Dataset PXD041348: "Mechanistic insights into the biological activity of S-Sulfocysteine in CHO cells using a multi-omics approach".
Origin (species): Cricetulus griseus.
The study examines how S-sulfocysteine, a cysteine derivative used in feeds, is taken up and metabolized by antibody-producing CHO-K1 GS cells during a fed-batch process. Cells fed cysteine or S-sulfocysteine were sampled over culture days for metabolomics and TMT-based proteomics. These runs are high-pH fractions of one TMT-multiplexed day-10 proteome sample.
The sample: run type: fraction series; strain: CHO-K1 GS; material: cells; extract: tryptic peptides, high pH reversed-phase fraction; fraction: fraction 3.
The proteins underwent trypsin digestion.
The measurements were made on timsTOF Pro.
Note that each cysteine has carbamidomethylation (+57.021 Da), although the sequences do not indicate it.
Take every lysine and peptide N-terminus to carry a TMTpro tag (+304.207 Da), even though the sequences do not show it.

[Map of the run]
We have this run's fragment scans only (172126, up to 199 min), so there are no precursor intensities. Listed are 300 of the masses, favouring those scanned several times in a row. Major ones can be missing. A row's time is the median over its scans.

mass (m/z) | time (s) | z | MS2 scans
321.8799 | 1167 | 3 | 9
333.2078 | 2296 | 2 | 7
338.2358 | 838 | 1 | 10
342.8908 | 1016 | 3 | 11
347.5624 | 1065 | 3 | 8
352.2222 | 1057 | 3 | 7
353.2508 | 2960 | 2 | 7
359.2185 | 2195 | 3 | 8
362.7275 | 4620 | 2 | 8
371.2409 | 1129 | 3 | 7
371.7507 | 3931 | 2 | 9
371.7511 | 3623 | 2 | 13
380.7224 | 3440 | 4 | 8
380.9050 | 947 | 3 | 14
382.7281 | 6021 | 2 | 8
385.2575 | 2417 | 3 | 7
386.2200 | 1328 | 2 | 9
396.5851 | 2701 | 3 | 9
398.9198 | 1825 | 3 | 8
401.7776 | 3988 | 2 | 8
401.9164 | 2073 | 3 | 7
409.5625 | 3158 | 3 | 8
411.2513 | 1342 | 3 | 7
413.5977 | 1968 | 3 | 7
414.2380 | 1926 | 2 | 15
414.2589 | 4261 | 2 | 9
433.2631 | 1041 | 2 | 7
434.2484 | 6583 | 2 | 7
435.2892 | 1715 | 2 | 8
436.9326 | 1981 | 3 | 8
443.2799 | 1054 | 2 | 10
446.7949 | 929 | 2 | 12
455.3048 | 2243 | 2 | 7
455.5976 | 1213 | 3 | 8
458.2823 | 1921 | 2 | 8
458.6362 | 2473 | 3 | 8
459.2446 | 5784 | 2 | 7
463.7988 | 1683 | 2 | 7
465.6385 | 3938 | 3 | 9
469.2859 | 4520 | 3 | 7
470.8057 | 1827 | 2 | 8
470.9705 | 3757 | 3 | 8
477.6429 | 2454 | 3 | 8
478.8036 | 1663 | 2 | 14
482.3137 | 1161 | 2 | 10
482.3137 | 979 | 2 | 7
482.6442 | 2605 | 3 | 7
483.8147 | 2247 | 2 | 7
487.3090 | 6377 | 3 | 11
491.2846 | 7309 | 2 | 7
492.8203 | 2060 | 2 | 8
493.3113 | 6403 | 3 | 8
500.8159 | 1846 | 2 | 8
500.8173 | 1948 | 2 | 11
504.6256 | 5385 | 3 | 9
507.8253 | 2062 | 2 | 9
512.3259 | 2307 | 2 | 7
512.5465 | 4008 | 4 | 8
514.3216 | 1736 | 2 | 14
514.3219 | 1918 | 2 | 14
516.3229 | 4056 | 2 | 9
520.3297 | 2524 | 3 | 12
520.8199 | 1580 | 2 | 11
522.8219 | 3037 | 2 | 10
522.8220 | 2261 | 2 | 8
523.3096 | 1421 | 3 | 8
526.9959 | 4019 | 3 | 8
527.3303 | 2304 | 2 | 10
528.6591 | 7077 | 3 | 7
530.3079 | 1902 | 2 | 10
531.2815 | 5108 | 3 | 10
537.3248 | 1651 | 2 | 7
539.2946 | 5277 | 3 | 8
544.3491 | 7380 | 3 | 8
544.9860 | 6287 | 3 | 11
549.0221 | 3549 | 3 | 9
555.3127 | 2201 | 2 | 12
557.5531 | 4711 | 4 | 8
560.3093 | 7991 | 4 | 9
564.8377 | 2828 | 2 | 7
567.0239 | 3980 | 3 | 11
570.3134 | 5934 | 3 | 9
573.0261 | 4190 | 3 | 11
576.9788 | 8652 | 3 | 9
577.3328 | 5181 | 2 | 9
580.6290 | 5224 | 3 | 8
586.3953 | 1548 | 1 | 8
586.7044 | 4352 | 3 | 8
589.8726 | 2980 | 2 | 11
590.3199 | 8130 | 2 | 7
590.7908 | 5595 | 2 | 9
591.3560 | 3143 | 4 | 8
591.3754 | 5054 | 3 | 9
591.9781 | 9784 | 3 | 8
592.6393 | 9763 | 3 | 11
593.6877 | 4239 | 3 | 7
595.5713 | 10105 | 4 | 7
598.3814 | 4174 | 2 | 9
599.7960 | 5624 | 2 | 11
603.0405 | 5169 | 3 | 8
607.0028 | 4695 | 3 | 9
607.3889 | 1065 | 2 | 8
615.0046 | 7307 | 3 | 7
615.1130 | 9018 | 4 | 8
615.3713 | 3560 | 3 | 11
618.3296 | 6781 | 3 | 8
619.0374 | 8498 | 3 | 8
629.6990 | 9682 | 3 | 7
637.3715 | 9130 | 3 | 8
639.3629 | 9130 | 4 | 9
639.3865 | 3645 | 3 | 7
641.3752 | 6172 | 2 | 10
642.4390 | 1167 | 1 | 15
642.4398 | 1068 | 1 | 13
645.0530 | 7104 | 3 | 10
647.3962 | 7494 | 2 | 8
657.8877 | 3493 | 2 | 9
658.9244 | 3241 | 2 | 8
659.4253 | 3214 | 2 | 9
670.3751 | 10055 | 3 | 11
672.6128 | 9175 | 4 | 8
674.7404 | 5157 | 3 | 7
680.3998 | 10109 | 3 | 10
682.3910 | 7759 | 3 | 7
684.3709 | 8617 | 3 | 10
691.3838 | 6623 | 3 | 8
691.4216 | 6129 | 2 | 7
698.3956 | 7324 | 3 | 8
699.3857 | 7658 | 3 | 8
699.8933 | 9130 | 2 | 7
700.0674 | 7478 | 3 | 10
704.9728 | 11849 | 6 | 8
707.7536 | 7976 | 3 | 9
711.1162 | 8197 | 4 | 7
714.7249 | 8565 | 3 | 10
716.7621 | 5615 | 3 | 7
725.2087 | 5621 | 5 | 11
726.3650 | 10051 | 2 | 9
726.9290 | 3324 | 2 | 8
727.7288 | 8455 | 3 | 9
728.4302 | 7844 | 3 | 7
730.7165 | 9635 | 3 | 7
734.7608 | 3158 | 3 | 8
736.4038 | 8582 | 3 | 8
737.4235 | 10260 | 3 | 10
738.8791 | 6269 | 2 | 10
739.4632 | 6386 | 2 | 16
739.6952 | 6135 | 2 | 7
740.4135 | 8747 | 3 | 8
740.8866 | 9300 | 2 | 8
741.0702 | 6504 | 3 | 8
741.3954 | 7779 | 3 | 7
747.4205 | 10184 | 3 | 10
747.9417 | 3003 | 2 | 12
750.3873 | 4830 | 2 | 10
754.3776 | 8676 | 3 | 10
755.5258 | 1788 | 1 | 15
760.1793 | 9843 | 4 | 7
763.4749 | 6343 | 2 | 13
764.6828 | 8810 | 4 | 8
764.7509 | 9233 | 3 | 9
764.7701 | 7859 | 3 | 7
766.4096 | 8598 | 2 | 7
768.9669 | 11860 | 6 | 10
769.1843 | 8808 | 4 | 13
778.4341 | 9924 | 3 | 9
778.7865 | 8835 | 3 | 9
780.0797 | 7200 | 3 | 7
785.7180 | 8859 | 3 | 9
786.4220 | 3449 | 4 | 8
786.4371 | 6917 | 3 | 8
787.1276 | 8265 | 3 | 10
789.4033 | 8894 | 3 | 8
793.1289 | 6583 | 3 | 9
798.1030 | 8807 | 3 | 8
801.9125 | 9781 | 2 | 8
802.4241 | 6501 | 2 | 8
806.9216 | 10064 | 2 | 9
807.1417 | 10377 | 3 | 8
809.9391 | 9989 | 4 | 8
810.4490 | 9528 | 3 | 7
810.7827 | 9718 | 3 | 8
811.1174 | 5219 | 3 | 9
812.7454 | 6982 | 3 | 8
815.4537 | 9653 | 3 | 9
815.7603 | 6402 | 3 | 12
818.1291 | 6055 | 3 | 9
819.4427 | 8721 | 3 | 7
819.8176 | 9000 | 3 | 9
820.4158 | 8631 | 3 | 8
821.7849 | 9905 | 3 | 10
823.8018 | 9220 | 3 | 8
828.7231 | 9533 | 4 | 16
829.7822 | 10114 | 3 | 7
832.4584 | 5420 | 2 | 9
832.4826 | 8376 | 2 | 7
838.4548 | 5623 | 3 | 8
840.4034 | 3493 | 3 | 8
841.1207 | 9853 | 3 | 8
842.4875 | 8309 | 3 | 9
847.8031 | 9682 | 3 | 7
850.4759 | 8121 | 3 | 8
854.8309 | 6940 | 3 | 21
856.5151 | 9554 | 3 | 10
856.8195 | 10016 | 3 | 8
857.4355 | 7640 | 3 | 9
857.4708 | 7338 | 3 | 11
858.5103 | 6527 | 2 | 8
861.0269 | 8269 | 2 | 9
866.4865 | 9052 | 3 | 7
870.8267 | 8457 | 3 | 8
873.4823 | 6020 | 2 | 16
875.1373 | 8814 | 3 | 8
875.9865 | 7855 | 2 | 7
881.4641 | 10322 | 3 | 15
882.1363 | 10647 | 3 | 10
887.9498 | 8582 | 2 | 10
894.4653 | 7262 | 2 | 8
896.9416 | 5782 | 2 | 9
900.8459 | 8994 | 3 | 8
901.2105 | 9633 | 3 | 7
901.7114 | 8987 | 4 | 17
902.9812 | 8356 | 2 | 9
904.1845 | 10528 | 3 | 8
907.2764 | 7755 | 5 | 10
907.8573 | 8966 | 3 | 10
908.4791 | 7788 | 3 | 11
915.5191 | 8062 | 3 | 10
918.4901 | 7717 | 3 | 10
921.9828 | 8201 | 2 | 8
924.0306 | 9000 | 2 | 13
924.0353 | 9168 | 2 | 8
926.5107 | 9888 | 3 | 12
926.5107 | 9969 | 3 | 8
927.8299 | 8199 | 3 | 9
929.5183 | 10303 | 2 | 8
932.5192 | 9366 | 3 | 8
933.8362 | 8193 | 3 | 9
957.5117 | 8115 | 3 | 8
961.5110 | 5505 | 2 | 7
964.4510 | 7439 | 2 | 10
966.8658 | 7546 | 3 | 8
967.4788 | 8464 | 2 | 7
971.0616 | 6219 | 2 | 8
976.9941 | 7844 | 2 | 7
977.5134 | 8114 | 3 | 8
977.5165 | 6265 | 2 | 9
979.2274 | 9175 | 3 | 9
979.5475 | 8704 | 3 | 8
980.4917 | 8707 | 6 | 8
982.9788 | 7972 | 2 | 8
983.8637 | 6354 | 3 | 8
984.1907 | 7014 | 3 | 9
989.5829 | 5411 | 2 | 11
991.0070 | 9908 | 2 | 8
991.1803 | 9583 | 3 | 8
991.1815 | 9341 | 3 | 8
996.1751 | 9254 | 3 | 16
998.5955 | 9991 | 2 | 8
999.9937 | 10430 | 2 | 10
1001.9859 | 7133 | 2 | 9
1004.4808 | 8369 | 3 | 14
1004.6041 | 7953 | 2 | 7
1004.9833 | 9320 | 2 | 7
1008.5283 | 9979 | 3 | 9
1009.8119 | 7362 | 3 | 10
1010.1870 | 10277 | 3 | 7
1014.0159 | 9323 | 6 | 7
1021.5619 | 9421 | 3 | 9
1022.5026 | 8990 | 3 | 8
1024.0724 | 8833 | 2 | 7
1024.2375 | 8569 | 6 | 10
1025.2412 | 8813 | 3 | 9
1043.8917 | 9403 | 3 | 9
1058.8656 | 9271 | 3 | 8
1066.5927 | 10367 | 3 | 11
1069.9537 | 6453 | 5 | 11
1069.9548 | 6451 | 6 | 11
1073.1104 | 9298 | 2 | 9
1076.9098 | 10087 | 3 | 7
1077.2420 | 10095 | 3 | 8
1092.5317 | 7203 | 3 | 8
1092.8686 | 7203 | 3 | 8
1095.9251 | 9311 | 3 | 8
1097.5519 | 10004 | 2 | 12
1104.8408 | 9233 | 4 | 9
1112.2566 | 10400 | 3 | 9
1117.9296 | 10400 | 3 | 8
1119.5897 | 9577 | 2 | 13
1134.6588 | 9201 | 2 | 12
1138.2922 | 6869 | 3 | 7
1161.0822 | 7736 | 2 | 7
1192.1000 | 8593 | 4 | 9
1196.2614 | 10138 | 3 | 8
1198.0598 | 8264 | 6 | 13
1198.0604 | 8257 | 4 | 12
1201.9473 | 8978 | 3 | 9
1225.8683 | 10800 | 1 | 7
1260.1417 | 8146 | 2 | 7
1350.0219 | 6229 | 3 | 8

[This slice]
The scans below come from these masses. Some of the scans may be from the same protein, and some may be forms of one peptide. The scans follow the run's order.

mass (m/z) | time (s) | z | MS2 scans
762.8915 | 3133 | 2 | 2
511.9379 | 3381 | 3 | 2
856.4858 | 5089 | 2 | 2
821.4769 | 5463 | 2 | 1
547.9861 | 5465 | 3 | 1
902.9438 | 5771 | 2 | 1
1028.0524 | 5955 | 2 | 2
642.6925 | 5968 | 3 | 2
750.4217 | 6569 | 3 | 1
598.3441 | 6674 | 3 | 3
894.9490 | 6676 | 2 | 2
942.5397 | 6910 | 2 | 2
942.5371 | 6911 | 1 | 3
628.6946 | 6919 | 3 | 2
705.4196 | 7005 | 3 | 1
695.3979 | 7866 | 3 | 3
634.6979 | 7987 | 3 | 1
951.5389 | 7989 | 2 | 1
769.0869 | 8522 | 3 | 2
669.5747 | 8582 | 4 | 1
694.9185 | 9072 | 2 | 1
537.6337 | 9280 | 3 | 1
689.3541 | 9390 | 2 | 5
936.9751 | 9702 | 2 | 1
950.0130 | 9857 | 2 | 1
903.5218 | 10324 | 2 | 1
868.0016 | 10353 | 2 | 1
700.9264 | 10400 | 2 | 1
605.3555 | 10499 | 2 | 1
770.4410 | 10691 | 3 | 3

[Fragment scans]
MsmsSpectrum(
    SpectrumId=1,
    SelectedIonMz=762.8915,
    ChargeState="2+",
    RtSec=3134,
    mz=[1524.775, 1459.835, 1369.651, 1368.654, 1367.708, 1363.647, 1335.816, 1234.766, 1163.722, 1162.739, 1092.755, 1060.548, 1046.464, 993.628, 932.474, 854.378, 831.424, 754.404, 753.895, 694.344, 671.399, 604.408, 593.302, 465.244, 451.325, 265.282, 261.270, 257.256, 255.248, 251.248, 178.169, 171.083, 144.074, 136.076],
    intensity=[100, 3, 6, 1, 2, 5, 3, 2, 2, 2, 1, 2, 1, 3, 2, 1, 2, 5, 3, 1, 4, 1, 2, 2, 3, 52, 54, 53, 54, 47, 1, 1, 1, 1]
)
Peak identities:
136.08  immonium Y
451.33  y1
465.24  b1
593.30  b2
671.40  y3
694.34  b3
753.90  prec-H2O++
831.42  y4
854.38  b4
932.47  y5
1060.55  y6
1524.78  prec
Candidate peptides:
* CQTCGYK | probable

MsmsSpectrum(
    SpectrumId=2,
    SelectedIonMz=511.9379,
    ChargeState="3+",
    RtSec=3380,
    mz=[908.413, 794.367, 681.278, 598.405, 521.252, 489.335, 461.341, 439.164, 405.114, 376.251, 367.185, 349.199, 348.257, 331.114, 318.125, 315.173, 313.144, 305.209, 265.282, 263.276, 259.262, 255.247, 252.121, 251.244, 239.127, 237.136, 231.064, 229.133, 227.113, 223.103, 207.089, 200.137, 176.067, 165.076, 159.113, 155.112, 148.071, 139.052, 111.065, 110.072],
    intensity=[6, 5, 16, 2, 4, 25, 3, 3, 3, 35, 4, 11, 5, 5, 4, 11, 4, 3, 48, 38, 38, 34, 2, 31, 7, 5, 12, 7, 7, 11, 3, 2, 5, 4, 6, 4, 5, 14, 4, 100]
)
Peak identities:
110.07  immonium H
252.12  y4-H2O++
318.13  y2-NH3
348.26  a1
376.25  b1
461.34  a2
489.34  b2
521.25  y4
598.41  a3
681.28  y5
794.37  y6
908.41  y7
Candidate peptides:
* AIHNICSVCR | secure

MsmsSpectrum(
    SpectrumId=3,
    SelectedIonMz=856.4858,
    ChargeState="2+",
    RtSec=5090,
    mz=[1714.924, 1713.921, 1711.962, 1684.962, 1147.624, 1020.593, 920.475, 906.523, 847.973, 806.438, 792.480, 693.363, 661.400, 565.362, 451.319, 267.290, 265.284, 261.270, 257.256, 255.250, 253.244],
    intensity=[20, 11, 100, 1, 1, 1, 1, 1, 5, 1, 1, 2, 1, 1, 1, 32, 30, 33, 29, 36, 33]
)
Peak identities:
451.32  y1
565.36  y2
693.36  b3
792.48  y4
806.44  b4
847.97  prec-NH3++
906.52  y5
920.48  b5
1147.62  b7
1711.96  prec
Candidate peptides:
* EQMLNVQNK | probable

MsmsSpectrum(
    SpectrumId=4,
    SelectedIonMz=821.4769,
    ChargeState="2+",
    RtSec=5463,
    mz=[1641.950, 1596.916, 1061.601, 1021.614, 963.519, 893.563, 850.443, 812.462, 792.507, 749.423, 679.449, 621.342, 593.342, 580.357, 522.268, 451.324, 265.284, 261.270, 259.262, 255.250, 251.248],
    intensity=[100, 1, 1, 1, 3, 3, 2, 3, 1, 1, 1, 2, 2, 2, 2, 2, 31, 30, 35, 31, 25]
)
Peak identities:
451.32  y1
522.27  b2
580.36  y2
593.34  a3
621.34  b3
792.51  y4
812.46  prec-H2O++
850.44  b5
893.56  y5
963.52  b6
1021.61  y6
1641.95  prec
Candidate peptides:
* GCVQTLVEK | probable

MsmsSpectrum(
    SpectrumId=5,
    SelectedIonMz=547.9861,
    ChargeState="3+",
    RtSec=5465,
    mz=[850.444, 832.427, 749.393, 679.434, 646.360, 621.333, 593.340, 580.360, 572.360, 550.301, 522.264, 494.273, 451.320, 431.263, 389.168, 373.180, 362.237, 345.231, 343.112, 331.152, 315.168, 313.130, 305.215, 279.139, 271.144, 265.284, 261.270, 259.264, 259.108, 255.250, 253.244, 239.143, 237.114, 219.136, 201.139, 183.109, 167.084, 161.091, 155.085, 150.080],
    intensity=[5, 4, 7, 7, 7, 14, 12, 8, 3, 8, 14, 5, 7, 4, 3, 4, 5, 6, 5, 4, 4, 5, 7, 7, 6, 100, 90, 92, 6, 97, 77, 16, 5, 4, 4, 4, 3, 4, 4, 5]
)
The same neutral mass as scan 4, at another charge and at about the same time. Recurring here: that scan's b2, b3, b5, y1 and y2.
Peak identities:
305.22  whole tag
362.24  b1
451.32  y1
494.27  a2
522.26  b2
580.36  y2
593.34  a3
621.33  b3
679.43  y3
749.39  b4
832.43  b5-H2O
850.44  b5
Candidate peptides:
* GCVQTLVEK | probable

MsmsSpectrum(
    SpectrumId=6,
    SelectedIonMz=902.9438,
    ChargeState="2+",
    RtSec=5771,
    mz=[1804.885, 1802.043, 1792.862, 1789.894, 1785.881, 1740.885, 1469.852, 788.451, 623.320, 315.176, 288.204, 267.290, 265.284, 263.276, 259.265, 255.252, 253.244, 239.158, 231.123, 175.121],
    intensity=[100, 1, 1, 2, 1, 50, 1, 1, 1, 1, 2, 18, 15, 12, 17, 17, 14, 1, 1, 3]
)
Peak identities:
175.12  y1
288.20  y2
623.32  b3
1804.89  prec
Candidate peptides:
* CSAFM(+15.99)TSPVTDLR | probable

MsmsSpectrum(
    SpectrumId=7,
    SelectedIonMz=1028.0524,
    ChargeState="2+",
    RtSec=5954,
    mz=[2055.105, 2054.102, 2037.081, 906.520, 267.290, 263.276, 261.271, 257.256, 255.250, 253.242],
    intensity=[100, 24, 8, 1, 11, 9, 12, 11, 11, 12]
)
Peak identities:
906.52  y5
2055.11  prec
Candidate peptides:
* EVDEQMLNVQNK | uncertain

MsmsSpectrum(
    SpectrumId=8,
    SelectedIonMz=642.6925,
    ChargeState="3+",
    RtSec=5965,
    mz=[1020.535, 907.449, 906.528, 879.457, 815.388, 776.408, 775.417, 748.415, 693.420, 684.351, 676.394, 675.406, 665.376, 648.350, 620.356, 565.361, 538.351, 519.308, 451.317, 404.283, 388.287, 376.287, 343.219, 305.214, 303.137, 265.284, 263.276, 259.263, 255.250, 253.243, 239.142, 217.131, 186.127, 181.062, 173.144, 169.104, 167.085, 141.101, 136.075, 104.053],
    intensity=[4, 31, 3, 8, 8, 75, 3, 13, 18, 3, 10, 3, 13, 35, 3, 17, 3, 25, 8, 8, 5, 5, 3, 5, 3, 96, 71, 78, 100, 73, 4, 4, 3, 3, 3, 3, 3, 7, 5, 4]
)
Compared with scan 3, the neutral mass is about 214.10 Da heavier. Recurring here: that scan's y1, y2 and y5. Shifted by that mass: scan 3's b3 to 907.45 (b5 here), b4 to 1020.54 (b6 here).
Peak identities:
104.05  immonium M
305.21  whole tag
376.29  a1
404.28  b1
451.32  y1
519.31  b2
565.36  y2
620.36  a3
648.35  b3
675.41  y3-H2O
676.39  y3-NH3
693.42  y3
748.42  a4
776.41  b4
879.46  a5
906.53  y5
907.45  b5
1020.54  b6
Candidate peptides:
* VDEQMLNVQNK | secure

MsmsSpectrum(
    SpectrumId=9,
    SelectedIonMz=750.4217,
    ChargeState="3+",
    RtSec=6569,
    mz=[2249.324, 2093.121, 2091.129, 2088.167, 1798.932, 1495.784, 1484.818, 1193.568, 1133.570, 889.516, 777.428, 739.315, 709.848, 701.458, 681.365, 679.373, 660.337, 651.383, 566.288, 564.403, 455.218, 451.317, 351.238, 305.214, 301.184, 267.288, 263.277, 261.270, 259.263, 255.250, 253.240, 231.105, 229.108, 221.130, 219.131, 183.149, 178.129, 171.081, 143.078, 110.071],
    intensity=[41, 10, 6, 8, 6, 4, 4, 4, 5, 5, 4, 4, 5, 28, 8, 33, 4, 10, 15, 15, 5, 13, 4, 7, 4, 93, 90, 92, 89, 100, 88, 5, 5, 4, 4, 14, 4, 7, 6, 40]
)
Peak identities:
110.07  immonium H
305.21  whole tag
351.24  y3++
451.32  y1
564.40  y2
566.29  b2
651.38  a3
679.37  b3
701.46  y3
777.43  y11-NH3++
889.52  b5
1133.57  b7
1798.93  b13
Candidate peptides:
* CTLPIDESNTIHLK | secure

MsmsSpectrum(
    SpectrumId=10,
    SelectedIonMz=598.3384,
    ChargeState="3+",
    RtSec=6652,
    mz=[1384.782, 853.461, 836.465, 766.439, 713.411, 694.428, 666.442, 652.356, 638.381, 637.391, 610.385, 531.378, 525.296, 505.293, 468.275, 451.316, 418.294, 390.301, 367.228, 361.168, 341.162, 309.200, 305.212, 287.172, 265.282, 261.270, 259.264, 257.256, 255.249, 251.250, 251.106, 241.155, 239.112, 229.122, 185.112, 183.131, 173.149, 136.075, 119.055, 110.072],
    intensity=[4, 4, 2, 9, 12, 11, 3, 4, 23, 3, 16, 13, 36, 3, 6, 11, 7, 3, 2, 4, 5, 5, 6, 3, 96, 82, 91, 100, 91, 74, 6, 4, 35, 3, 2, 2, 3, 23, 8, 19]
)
Peak identities:
136.08  immonium Y
305.21  whole tag
451.32  y1
468.28  b1
525.30  b2
610.39  a3
638.38  b3
713.41  y3
766.44  b4
853.46  b5
Candidate peptides:
* YGIQSNIDFK | secure

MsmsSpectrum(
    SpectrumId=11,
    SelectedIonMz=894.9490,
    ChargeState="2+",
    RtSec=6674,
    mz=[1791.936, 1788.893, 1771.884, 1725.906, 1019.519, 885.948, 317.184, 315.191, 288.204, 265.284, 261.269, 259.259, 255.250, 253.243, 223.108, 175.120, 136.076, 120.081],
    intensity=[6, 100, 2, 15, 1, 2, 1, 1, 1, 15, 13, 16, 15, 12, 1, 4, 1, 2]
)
Peak identities:
120.08  immonium F
175.12  y1
288.20  y2
885.95  prec-H2O++
1019.52  y9
1788.89  prec
Candidate peptides:
* CSAFMTSPVTDLR | probable

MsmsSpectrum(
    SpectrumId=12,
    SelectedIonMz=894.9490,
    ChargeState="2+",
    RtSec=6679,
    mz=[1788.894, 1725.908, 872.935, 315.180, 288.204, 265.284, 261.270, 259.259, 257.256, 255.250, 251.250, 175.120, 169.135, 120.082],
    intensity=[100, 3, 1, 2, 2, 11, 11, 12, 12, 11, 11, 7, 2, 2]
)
Peak identities:
120.08  immonium F
175.12  y1
288.20  y2
1788.89  prec
Candidate peptides:
* CSAFMTSPVTDLR | uncertain

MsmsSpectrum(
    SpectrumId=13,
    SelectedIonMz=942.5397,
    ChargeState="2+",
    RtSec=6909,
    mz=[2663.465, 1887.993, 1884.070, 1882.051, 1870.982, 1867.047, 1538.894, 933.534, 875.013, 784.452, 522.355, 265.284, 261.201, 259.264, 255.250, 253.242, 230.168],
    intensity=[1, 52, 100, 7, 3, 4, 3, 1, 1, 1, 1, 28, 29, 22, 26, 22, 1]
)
Peak identities:
522.36  y2
784.45  y4
933.53  prec-H2O++
1884.07  prec
Candidate peptides:
* PELTQQVFDAK | uncertain

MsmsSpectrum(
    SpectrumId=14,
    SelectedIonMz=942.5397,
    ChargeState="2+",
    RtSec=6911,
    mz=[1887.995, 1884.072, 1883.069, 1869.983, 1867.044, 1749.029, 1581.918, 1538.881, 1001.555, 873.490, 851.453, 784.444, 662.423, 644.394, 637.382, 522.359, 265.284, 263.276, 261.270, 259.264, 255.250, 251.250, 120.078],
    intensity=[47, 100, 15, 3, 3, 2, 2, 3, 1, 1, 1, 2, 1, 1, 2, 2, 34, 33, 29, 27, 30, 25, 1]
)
Peak identities:
120.08  immonium F
522.36  y2
637.38  y3
644.39  b3
784.44  y4
873.49  b5
1001.56  b6
1884.07  prec
Candidate peptides:
* PELTQQVFDAK | probable

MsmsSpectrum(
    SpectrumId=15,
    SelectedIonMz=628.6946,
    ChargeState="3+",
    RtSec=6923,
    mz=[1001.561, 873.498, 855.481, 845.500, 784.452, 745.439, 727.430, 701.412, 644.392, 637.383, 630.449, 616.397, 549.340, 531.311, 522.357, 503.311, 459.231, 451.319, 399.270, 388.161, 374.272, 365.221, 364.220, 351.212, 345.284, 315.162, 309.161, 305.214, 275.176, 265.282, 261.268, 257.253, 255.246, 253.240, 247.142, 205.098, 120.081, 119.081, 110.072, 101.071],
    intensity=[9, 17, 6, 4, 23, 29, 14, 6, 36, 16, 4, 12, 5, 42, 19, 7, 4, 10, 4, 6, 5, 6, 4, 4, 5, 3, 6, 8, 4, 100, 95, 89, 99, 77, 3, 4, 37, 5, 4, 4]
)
The same neutral mass as scan 14, in a different charge state and at about the same time. Recurring here: that scan's b3, b5, b6, y2, y3 and y4.
Peak identities:
101.07  immonium Q
120.08  immonium F
305.21  whole tag
374.27  a1
451.32  y1
503.31  a2
522.36  y2
531.31  b2
616.40  a3
637.38  y3
644.39  b3
727.43  b4-H2O
745.44  b4
784.45  y4
845.50  a5
855.48  b5-H2O
873.50  b5
1001.56  b6
Candidate peptides:
* PELTQQVFDAK | secure

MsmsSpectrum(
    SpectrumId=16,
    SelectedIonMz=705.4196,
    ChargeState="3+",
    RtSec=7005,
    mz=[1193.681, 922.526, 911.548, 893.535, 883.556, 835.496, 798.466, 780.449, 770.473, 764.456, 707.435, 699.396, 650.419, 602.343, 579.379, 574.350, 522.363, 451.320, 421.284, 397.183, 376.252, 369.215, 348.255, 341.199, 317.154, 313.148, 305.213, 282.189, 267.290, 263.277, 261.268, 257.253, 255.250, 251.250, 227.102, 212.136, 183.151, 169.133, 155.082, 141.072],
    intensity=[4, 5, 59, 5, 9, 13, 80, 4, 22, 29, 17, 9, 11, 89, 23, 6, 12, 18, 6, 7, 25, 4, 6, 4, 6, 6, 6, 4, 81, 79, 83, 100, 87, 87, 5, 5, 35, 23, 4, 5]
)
Peak identities:
305.21  whole tag
348.26  a1
369.22  internal PLAS
376.25  b1
451.32  y1
522.36  y2
574.35  a3
579.38  y3
602.34  b3
650.42  y4
699.40  b4
707.44  y5
764.46  y6
770.47  a5
780.45  b5-H2O
798.47  b5
835.50  y7
883.56  a6
893.54  b6-H2O
911.55  b6
922.53  y8
Candidate peptides:
* APEPVLPLASAGGAGAK | secure

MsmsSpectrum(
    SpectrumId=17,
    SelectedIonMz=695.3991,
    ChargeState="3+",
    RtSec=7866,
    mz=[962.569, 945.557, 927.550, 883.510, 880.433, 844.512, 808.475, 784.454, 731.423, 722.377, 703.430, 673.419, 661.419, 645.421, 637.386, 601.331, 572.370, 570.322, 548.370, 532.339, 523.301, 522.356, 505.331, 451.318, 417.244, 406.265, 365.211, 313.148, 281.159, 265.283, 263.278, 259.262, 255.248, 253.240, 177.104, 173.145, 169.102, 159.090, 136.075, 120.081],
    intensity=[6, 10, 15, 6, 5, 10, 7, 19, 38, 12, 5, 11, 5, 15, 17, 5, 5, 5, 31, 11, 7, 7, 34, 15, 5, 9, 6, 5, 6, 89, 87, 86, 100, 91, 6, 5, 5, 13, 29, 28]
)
Compared with scan 14, this peptide measures about 200.11 Da heavier. The peaks in common include that scan's y2, y3 and y4. Moved by the same mass: that scan's b3 to 844.51 (b5 here).
Peak identities:
120.08  immonium F
406.27  b1
451.32  y1
505.33  b2
522.36  y2
570.32  y7++
637.39  y3
703.43  a4
731.42  b4
784.45  y4
844.51  b5
883.51  y5
927.55  b6-H2O
945.56  b6
Candidate peptides:
* TVPELTQQVFDAK | secure

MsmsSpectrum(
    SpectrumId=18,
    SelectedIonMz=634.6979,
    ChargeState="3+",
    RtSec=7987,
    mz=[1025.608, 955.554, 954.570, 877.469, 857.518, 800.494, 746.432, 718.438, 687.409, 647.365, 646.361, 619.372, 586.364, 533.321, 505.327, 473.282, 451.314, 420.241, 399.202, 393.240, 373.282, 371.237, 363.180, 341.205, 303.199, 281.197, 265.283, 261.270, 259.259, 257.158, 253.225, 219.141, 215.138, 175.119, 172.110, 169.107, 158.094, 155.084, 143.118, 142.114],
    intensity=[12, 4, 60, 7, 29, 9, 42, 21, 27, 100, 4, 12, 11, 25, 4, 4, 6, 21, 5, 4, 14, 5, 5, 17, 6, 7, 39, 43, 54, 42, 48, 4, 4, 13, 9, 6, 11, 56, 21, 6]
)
Peak identities:
158.09  y1-NH3
175.12  y1
215.14  internal LT
257.16  y2-NH3
399.20  internal VMAP
420.24  b1
473.28  y4
505.33  a2
533.32  b2
586.36  y5
619.37  a3
647.37  b3
687.41  y6
718.44  a4
746.43  b4
800.49  y7
857.52  y8
877.47  b5
954.57  y9
1025.61  y10
Candidate peptides:
* DLNVMAPGLTIQAVR | secure

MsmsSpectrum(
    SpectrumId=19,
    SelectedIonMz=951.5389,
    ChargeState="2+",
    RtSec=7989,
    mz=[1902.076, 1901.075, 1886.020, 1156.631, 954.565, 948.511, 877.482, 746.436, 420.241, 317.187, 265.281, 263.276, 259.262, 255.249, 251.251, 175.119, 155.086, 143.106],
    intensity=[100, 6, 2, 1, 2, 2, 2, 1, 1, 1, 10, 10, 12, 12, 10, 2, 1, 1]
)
Same neutral mass as scan 18, at another charge and at about the same time. The peaks in common include scan 18's b1, b4, b5, y1 and y9.
Peak identities:
175.12  y1
420.24  b1
746.44  b4
877.48  b5
948.51  b6
954.57  y9
1156.63  y11
1902.08  prec
Candidate peptides:
* DLNVMAPGLTIQAVR | probable

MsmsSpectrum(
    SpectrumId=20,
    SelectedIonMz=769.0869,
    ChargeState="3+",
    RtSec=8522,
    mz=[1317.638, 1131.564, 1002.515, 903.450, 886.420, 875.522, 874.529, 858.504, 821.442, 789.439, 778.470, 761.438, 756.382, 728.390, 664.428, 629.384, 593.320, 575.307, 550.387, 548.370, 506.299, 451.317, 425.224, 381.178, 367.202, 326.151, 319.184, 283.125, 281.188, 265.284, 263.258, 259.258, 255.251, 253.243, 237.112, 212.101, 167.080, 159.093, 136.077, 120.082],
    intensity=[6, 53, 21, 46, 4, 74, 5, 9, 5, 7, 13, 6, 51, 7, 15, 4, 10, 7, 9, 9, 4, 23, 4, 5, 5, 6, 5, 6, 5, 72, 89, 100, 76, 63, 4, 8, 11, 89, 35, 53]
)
Peak identities:
120.08  immonium F
136.08  immonium Y
159.09  immonium W
212.10  internal PN
451.32  y1
550.39  y2
575.31  b3-H2O
593.32  b3
664.43  y3
728.39  a4
756.38  b4
761.44  y4-NH3
778.47  y4
858.50  y5-NH3
875.52  y5
886.42  b5-NH3
903.45  b5
1002.52  b6
1131.56  b7
1317.64  b8
Candidate peptides:
* NSSYFVEWIPNNVK | secure

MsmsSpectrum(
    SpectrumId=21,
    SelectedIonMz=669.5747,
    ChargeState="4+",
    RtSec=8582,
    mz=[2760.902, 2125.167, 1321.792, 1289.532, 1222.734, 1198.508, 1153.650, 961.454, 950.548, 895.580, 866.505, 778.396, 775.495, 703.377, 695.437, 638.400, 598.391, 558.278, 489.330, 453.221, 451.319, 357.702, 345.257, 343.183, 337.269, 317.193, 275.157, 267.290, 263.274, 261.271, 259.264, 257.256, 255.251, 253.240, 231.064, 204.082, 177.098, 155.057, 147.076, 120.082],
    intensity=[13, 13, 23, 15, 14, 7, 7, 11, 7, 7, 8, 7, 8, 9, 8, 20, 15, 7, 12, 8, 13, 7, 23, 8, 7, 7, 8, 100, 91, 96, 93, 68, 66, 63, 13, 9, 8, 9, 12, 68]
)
Peak identities: no ion series assigned
Candidate peptides: no reliable match

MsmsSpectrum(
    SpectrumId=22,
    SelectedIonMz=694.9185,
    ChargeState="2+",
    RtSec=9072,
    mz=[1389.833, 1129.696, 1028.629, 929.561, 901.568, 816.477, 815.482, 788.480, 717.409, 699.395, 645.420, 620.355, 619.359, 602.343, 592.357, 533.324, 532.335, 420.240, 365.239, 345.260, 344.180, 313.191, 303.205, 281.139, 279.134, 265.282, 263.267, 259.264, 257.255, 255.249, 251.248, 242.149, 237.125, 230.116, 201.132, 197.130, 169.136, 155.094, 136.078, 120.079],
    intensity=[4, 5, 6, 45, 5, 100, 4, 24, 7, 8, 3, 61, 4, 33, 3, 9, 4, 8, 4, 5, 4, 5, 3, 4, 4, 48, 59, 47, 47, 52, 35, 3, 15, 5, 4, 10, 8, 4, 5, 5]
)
Peak identities:
197.13  internal PV
242.15  y2-H2O
344.18  y3-NH3
420.24  b1
533.32  b2
592.36  a3
602.34  b3-H2O
620.36  b3
699.40  b4-H2O
717.41  b4
788.48  a5
816.48  b5
901.57  a6
929.56  b6
1028.63  b7
Candidate peptides:
* DLSPVIVTQL | secure

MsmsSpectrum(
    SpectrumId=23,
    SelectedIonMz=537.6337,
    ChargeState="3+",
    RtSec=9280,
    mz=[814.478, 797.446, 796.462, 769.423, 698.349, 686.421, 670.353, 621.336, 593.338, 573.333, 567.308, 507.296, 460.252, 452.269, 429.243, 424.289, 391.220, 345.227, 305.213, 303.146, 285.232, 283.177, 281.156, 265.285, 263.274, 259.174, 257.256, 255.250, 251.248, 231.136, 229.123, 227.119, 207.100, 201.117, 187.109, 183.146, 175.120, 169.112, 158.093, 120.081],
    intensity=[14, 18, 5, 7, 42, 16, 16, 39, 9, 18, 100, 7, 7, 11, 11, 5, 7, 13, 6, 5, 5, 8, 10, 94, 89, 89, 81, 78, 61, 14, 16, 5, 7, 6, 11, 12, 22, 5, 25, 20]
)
Peak identities:
120.08  immonium F
158.09  y1-NH3
175.12  y1
305.21  whole tag
345.23  y3
424.29  a1
460.25  y4
567.31  b2
573.33  y5
670.35  a3
686.42  y6
698.35  b3
796.46  y7-H2O
797.45  y7-NH3
814.48  y7
Candidate peptides:
* FDMVQLIDVAR | secure

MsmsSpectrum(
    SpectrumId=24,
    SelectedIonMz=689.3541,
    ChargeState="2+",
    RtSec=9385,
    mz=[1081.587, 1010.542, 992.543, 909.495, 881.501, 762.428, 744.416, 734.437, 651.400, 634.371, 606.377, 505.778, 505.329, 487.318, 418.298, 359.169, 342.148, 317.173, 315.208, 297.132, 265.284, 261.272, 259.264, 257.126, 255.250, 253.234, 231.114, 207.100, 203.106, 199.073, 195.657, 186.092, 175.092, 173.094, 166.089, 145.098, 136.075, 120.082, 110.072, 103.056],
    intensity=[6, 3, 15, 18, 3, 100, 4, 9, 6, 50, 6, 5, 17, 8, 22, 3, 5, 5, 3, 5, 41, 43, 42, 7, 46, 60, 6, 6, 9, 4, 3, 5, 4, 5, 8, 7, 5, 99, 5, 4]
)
Peak identities:
120.08  immonium F
166.09  y1
297.13  y2
418.30  b1
487.32  b2-H2O
505.33  b2
606.38  a3
634.37  b3
734.44  a4
744.42  b4-H2O
762.43  b4
881.50  a5
909.50  b5
992.54  b6-H2O
1010.54  b6
1081.59  b7
Candidate peptides:
* ISEQFTAMF | secure

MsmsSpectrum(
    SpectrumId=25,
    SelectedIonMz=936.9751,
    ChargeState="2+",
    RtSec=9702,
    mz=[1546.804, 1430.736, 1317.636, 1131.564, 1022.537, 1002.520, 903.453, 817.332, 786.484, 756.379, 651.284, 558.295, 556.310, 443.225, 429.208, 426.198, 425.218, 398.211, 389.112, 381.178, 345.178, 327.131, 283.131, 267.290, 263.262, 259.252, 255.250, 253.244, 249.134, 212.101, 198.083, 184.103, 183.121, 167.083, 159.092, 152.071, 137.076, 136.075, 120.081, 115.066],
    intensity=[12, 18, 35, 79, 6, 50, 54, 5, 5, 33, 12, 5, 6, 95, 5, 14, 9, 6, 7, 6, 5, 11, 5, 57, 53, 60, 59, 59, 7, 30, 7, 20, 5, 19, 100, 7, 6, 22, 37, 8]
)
Relative to scan 20, this peptide measures about 432.30 Da lighter. Recurring here: scan 20's b4, b5, b6, b7 and b8. Moved by the same mass: scan 20's y5 to 443.23 (y4 here).
Peak identities:
120.08  immonium F
136.08  immonium Y
159.09  immonium W
212.10  internal PN
426.20  y4-NH3
443.23  y4
556.31  y5
756.38  b4
903.45  b5
1002.52  b6
1131.56  b7
1317.64  b8
1430.74  b9
Candidate peptides:
* NSSYFVEWIPNNV | secure

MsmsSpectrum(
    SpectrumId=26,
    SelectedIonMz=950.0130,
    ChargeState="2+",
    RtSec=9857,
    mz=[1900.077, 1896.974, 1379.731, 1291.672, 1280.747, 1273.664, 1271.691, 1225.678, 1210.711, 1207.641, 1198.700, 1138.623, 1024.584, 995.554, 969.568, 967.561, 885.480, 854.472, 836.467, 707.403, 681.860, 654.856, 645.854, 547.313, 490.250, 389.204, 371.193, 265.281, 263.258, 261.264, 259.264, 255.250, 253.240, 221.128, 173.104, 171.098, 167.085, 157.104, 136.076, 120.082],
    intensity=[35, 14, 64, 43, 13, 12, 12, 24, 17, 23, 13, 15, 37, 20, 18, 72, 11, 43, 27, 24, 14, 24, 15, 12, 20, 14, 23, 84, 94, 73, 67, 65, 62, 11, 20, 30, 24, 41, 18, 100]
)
Peak identities:
120.08  immonium F
371.19  y3-H2O
389.20  y3
707.40  b4
836.47  b5-H2O
854.47  b5
967.56  b6
1024.58  b7
1138.62  b8
1207.64  b9-H2O
1379.73  b11-H2O
Candidate peptides:
* MAVTFIGNSTAIQEL | secure

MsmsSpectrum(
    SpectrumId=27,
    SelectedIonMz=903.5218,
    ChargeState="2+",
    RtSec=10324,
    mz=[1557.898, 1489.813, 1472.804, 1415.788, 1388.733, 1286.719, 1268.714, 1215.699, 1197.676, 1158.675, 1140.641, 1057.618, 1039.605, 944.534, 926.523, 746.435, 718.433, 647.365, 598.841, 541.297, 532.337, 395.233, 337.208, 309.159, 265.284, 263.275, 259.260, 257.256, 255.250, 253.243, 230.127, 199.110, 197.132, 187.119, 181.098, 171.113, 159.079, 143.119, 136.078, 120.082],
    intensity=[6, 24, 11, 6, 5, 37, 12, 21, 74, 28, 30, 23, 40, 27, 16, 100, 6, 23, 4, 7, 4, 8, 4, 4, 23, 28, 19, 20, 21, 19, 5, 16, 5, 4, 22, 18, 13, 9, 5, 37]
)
Peak identities:
120.08  immonium F
143.12  internal GI-CO
171.11  internal GI
532.34  b2
541.30  internal PTLTGA
647.37  b3
746.44  b4
926.52  b6-H2O
944.53  b6
1039.61  b7-H2O
1057.62  b7
1140.64  b8-H2O
1158.68  b8
1197.68  b9-H2O
1215.70  b9
1268.71  b10-H2O
1286.72  b10
1415.79  b11-H2O
1472.80  b12-H2O
Candidate peptides:
* QVDVPTLTGAFGILA | secure

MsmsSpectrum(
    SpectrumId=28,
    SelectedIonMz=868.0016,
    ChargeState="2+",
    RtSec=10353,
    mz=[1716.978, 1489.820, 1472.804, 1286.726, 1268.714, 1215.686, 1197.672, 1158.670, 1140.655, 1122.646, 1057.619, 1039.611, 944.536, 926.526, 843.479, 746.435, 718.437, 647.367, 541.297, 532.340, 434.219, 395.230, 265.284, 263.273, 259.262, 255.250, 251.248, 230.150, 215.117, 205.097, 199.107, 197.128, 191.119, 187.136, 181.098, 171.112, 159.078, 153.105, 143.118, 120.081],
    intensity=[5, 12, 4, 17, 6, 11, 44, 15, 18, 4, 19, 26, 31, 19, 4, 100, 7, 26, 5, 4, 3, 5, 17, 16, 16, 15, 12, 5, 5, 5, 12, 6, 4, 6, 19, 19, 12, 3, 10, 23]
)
Compared with scan 27, the neutral mass is about 71.04 Da lighter. Shared peaks include scan 27's b2, b3, b4, b6, b7, b8, b9 and b10.
Peak identities:
120.08  immonium F
143.12  internal GI-CO
159.08  internal TG
171.11  internal GI
181.10  internal PT-H2O
197.13  internal VP
199.11  internal PT
205.10  internal FG
532.34  b2
541.30  internal PTLTGA
647.37  b3
718.44  a4
746.44  b4
926.53  b6-H2O
944.54  b6
1039.61  b7-H2O
1057.62  b7
1140.66  b8-H2O
1158.67  b8
1197.67  b9-H2O
1215.69  b9
1268.71  b10-H2O
1286.73  b10
1472.80  b12-H2O
Candidate peptides:
* QVDVPTLTGAFGIL | secure

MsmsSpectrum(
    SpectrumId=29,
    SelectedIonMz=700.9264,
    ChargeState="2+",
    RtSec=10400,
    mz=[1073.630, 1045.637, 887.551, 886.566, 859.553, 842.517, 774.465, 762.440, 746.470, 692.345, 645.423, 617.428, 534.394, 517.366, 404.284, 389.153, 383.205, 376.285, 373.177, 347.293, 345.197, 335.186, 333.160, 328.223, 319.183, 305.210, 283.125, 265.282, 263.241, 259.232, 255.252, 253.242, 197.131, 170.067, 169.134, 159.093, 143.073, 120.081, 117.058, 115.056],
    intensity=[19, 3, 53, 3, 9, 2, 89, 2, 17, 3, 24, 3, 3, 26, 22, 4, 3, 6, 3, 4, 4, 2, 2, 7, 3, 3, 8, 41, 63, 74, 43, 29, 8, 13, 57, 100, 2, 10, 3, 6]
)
Peak identities:
159.09  immonium W
328.22  y3
376.29  a1
383.21  internal WPV
404.28  b1
517.37  b2
617.43  a3
645.42  b3
746.47  a4
774.47  b4
859.55  a5
887.55  b5
1045.64  a6
1073.63  b6
Candidate peptides:
* VIQEIWPVL | probable
* VLQEIWPVL | outside chance

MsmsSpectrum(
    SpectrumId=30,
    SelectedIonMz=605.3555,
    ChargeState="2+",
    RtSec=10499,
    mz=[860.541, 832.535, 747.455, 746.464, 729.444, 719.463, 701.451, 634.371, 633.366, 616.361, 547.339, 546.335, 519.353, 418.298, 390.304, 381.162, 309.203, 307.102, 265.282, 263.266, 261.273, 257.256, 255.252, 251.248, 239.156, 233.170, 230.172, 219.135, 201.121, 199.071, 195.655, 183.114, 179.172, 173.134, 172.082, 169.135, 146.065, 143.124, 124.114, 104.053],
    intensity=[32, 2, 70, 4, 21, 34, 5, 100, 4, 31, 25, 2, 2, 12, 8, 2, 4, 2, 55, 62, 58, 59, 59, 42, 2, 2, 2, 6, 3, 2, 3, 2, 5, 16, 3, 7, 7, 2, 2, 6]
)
Peak identities:
104.05  immonium M
201.12  y2-H2O
219.14  y2
390.30  a1
418.30  b1
547.34  b2
616.36  b3-H2O
634.37  b3
719.46  a4
729.44  b4-H2O
747.46  b4
860.54  b5
Candidate peptides:
* IESILMSL | secure

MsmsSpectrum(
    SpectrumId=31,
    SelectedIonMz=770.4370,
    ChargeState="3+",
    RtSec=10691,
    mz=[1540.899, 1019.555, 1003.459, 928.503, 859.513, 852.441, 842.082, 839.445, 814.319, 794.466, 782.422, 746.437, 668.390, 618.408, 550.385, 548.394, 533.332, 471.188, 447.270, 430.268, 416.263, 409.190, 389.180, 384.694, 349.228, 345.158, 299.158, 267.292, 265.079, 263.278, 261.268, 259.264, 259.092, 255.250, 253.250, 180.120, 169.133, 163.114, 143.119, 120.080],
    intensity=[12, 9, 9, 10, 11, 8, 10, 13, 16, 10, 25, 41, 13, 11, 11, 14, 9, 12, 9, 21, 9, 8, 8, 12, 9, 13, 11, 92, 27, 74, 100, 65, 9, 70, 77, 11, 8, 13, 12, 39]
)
Peak identities:
550.39  y2
746.44  b4
859.51  b5
1019.56  b6
Candidate peptides:
* AEIQICIEANEALVK | probable

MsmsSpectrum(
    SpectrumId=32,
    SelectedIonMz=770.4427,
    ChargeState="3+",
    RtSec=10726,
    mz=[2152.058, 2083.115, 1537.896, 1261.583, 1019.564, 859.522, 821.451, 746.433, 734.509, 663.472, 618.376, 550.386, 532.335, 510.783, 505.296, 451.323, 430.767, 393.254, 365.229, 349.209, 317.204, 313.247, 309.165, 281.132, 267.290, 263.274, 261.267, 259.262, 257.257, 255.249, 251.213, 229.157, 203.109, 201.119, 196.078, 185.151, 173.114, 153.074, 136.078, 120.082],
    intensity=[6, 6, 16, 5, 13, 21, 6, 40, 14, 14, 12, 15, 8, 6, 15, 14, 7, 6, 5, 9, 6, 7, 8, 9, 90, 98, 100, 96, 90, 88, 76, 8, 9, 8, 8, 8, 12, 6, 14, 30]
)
The same precursor as scan 31. Shared peaks include scan 31's b4, b5, b6 and y2.
Peak identities:
451.32  y1
505.30  b2
550.39  y2
618.38  b3
663.47  y3
734.51  y4
746.43  b4
859.52  b5
1019.56  b6
Candidate peptides:
* AEIQICIEANEALVK | secure

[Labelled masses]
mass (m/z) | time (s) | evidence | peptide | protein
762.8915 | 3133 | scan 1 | CQTCGYK | non-specific serine/threonine protein kinase (A0A061HV82)
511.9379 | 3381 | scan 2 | AIHNICSVCR | Tnpo3
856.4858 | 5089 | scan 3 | EQMLNVQNK | TUBB5
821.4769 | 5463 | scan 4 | GCVQTLVEK | Tnpo3
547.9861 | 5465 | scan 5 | GCVQTLVEK | Tnpo3
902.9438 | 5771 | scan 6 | CSAFM(+15.99)TSPVTDLR | Cpox
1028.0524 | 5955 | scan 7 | EVDEQMLNVQNK (uncertain) | TUBB5, if the peptide is right
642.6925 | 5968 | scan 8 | VDEQMLNVQNK | TUBB5
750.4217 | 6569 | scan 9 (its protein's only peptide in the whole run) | CTLPIDESNTIHLK | Nprl2 (rests on one peptide)
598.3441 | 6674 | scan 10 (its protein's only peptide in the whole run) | YGIQSNIDFK | Phyh (rests on one peptide)
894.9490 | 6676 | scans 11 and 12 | CSAFMTSPVTDLR | Cpox
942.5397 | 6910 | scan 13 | PELTQQVFDAK (uncertain) | TUBB5, if the peptide is right
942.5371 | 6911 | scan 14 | PELTQQVFDAK | TUBB5
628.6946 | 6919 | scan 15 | PELTQQVFDAK | TUBB5
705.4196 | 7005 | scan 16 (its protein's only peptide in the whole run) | APEPVLPLASAGGAGAK | Slx9 (rests on one peptide)
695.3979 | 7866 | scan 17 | TVPELTQQVFDAK | TUBB5
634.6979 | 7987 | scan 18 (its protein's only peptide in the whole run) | DLNVMAPGLTIQAVR | Inhibitor of nuclear factor kappa-B kinase subunit alpha (A0A061IBQ6) (rests on one peptide)
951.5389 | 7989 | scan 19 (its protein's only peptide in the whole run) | DLNVMAPGLTIQAVR | Inhibitor of nuclear factor kappa-B kinase subunit alpha (A0A061IBQ6) (rests on one peptide)
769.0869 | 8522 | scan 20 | NSSYFVEWIPNNVK | TUBB5
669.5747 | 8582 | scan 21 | unassigned | -
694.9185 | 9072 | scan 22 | DLSPVIVTQL | Tnpo3
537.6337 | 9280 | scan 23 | FDMVQLIDVAR | non-specific serine/threonine protein kinase (A0A061HV82)
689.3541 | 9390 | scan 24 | ISEQFTAMF | TUBB5
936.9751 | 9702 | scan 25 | NSSYFVEWIPNNV | TUBB5
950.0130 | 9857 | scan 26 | MAVTFIGNSTAIQEL | TUBB5
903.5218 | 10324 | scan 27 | QVDVPTLTGAFGILA | ATP synthase F(1) complex subunit delta, mitochondrial (A0A061I2Y3)
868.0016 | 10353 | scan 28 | QVDVPTLTGAFGIL | ATP synthase F(1) complex subunit delta, mitochondrial (A0A061I2Y3)
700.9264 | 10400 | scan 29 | VIQEIWPVL | Tnpo3
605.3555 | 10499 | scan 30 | IESILMSL | Cpox
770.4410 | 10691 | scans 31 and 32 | AEIQICIEANEALVK | ATP synthase F(1) complex subunit delta, mitochondrial (A0A061I2Y3)

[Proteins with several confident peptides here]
- Scans 1 and 23: 2 peptides of non-specific serine/threonine protein kinase (H671_xg19934, A0A061HV82). These scans cover residues 254-260 and 528-538 of its 737 residues.
- Scans 2, 4, 5, 22 and 29: 4 peptides of Transportin-3 (Tnpo3, G3GZ54). These scans cover residues 99-108, 124-132, 522-531 and 637-645 of its 923 residues.
- Scans 3, 8, 14, 15, 17, 20, 24, 25 and 26: 8 peptides of Tubulin beta-5 chain (TUBB5, P69893). These scans cover residues 285-297, 326-350, 363-377 and 381-389 of its 444 residues. Scans 7 and 13 may belong here too.
- Scans 6, 11 and 30: 2 peptides of Oxygen-dependent coproporphyrinogen-III oxidase, mitochondrial (Cpox, A0A8C2M310). These scans cover residues 116-128 and 403-410 of its 443 residues. Scan 12 may belong here too.
- Scans 27, 28, 31 and 32: 3 peptides of ATP synthase F(1) complex subunit delta, mitochondrial (H671_5g15054, A0A061I2Y3). These scans cover residues 96-110 and 190-204 of its 207 residues.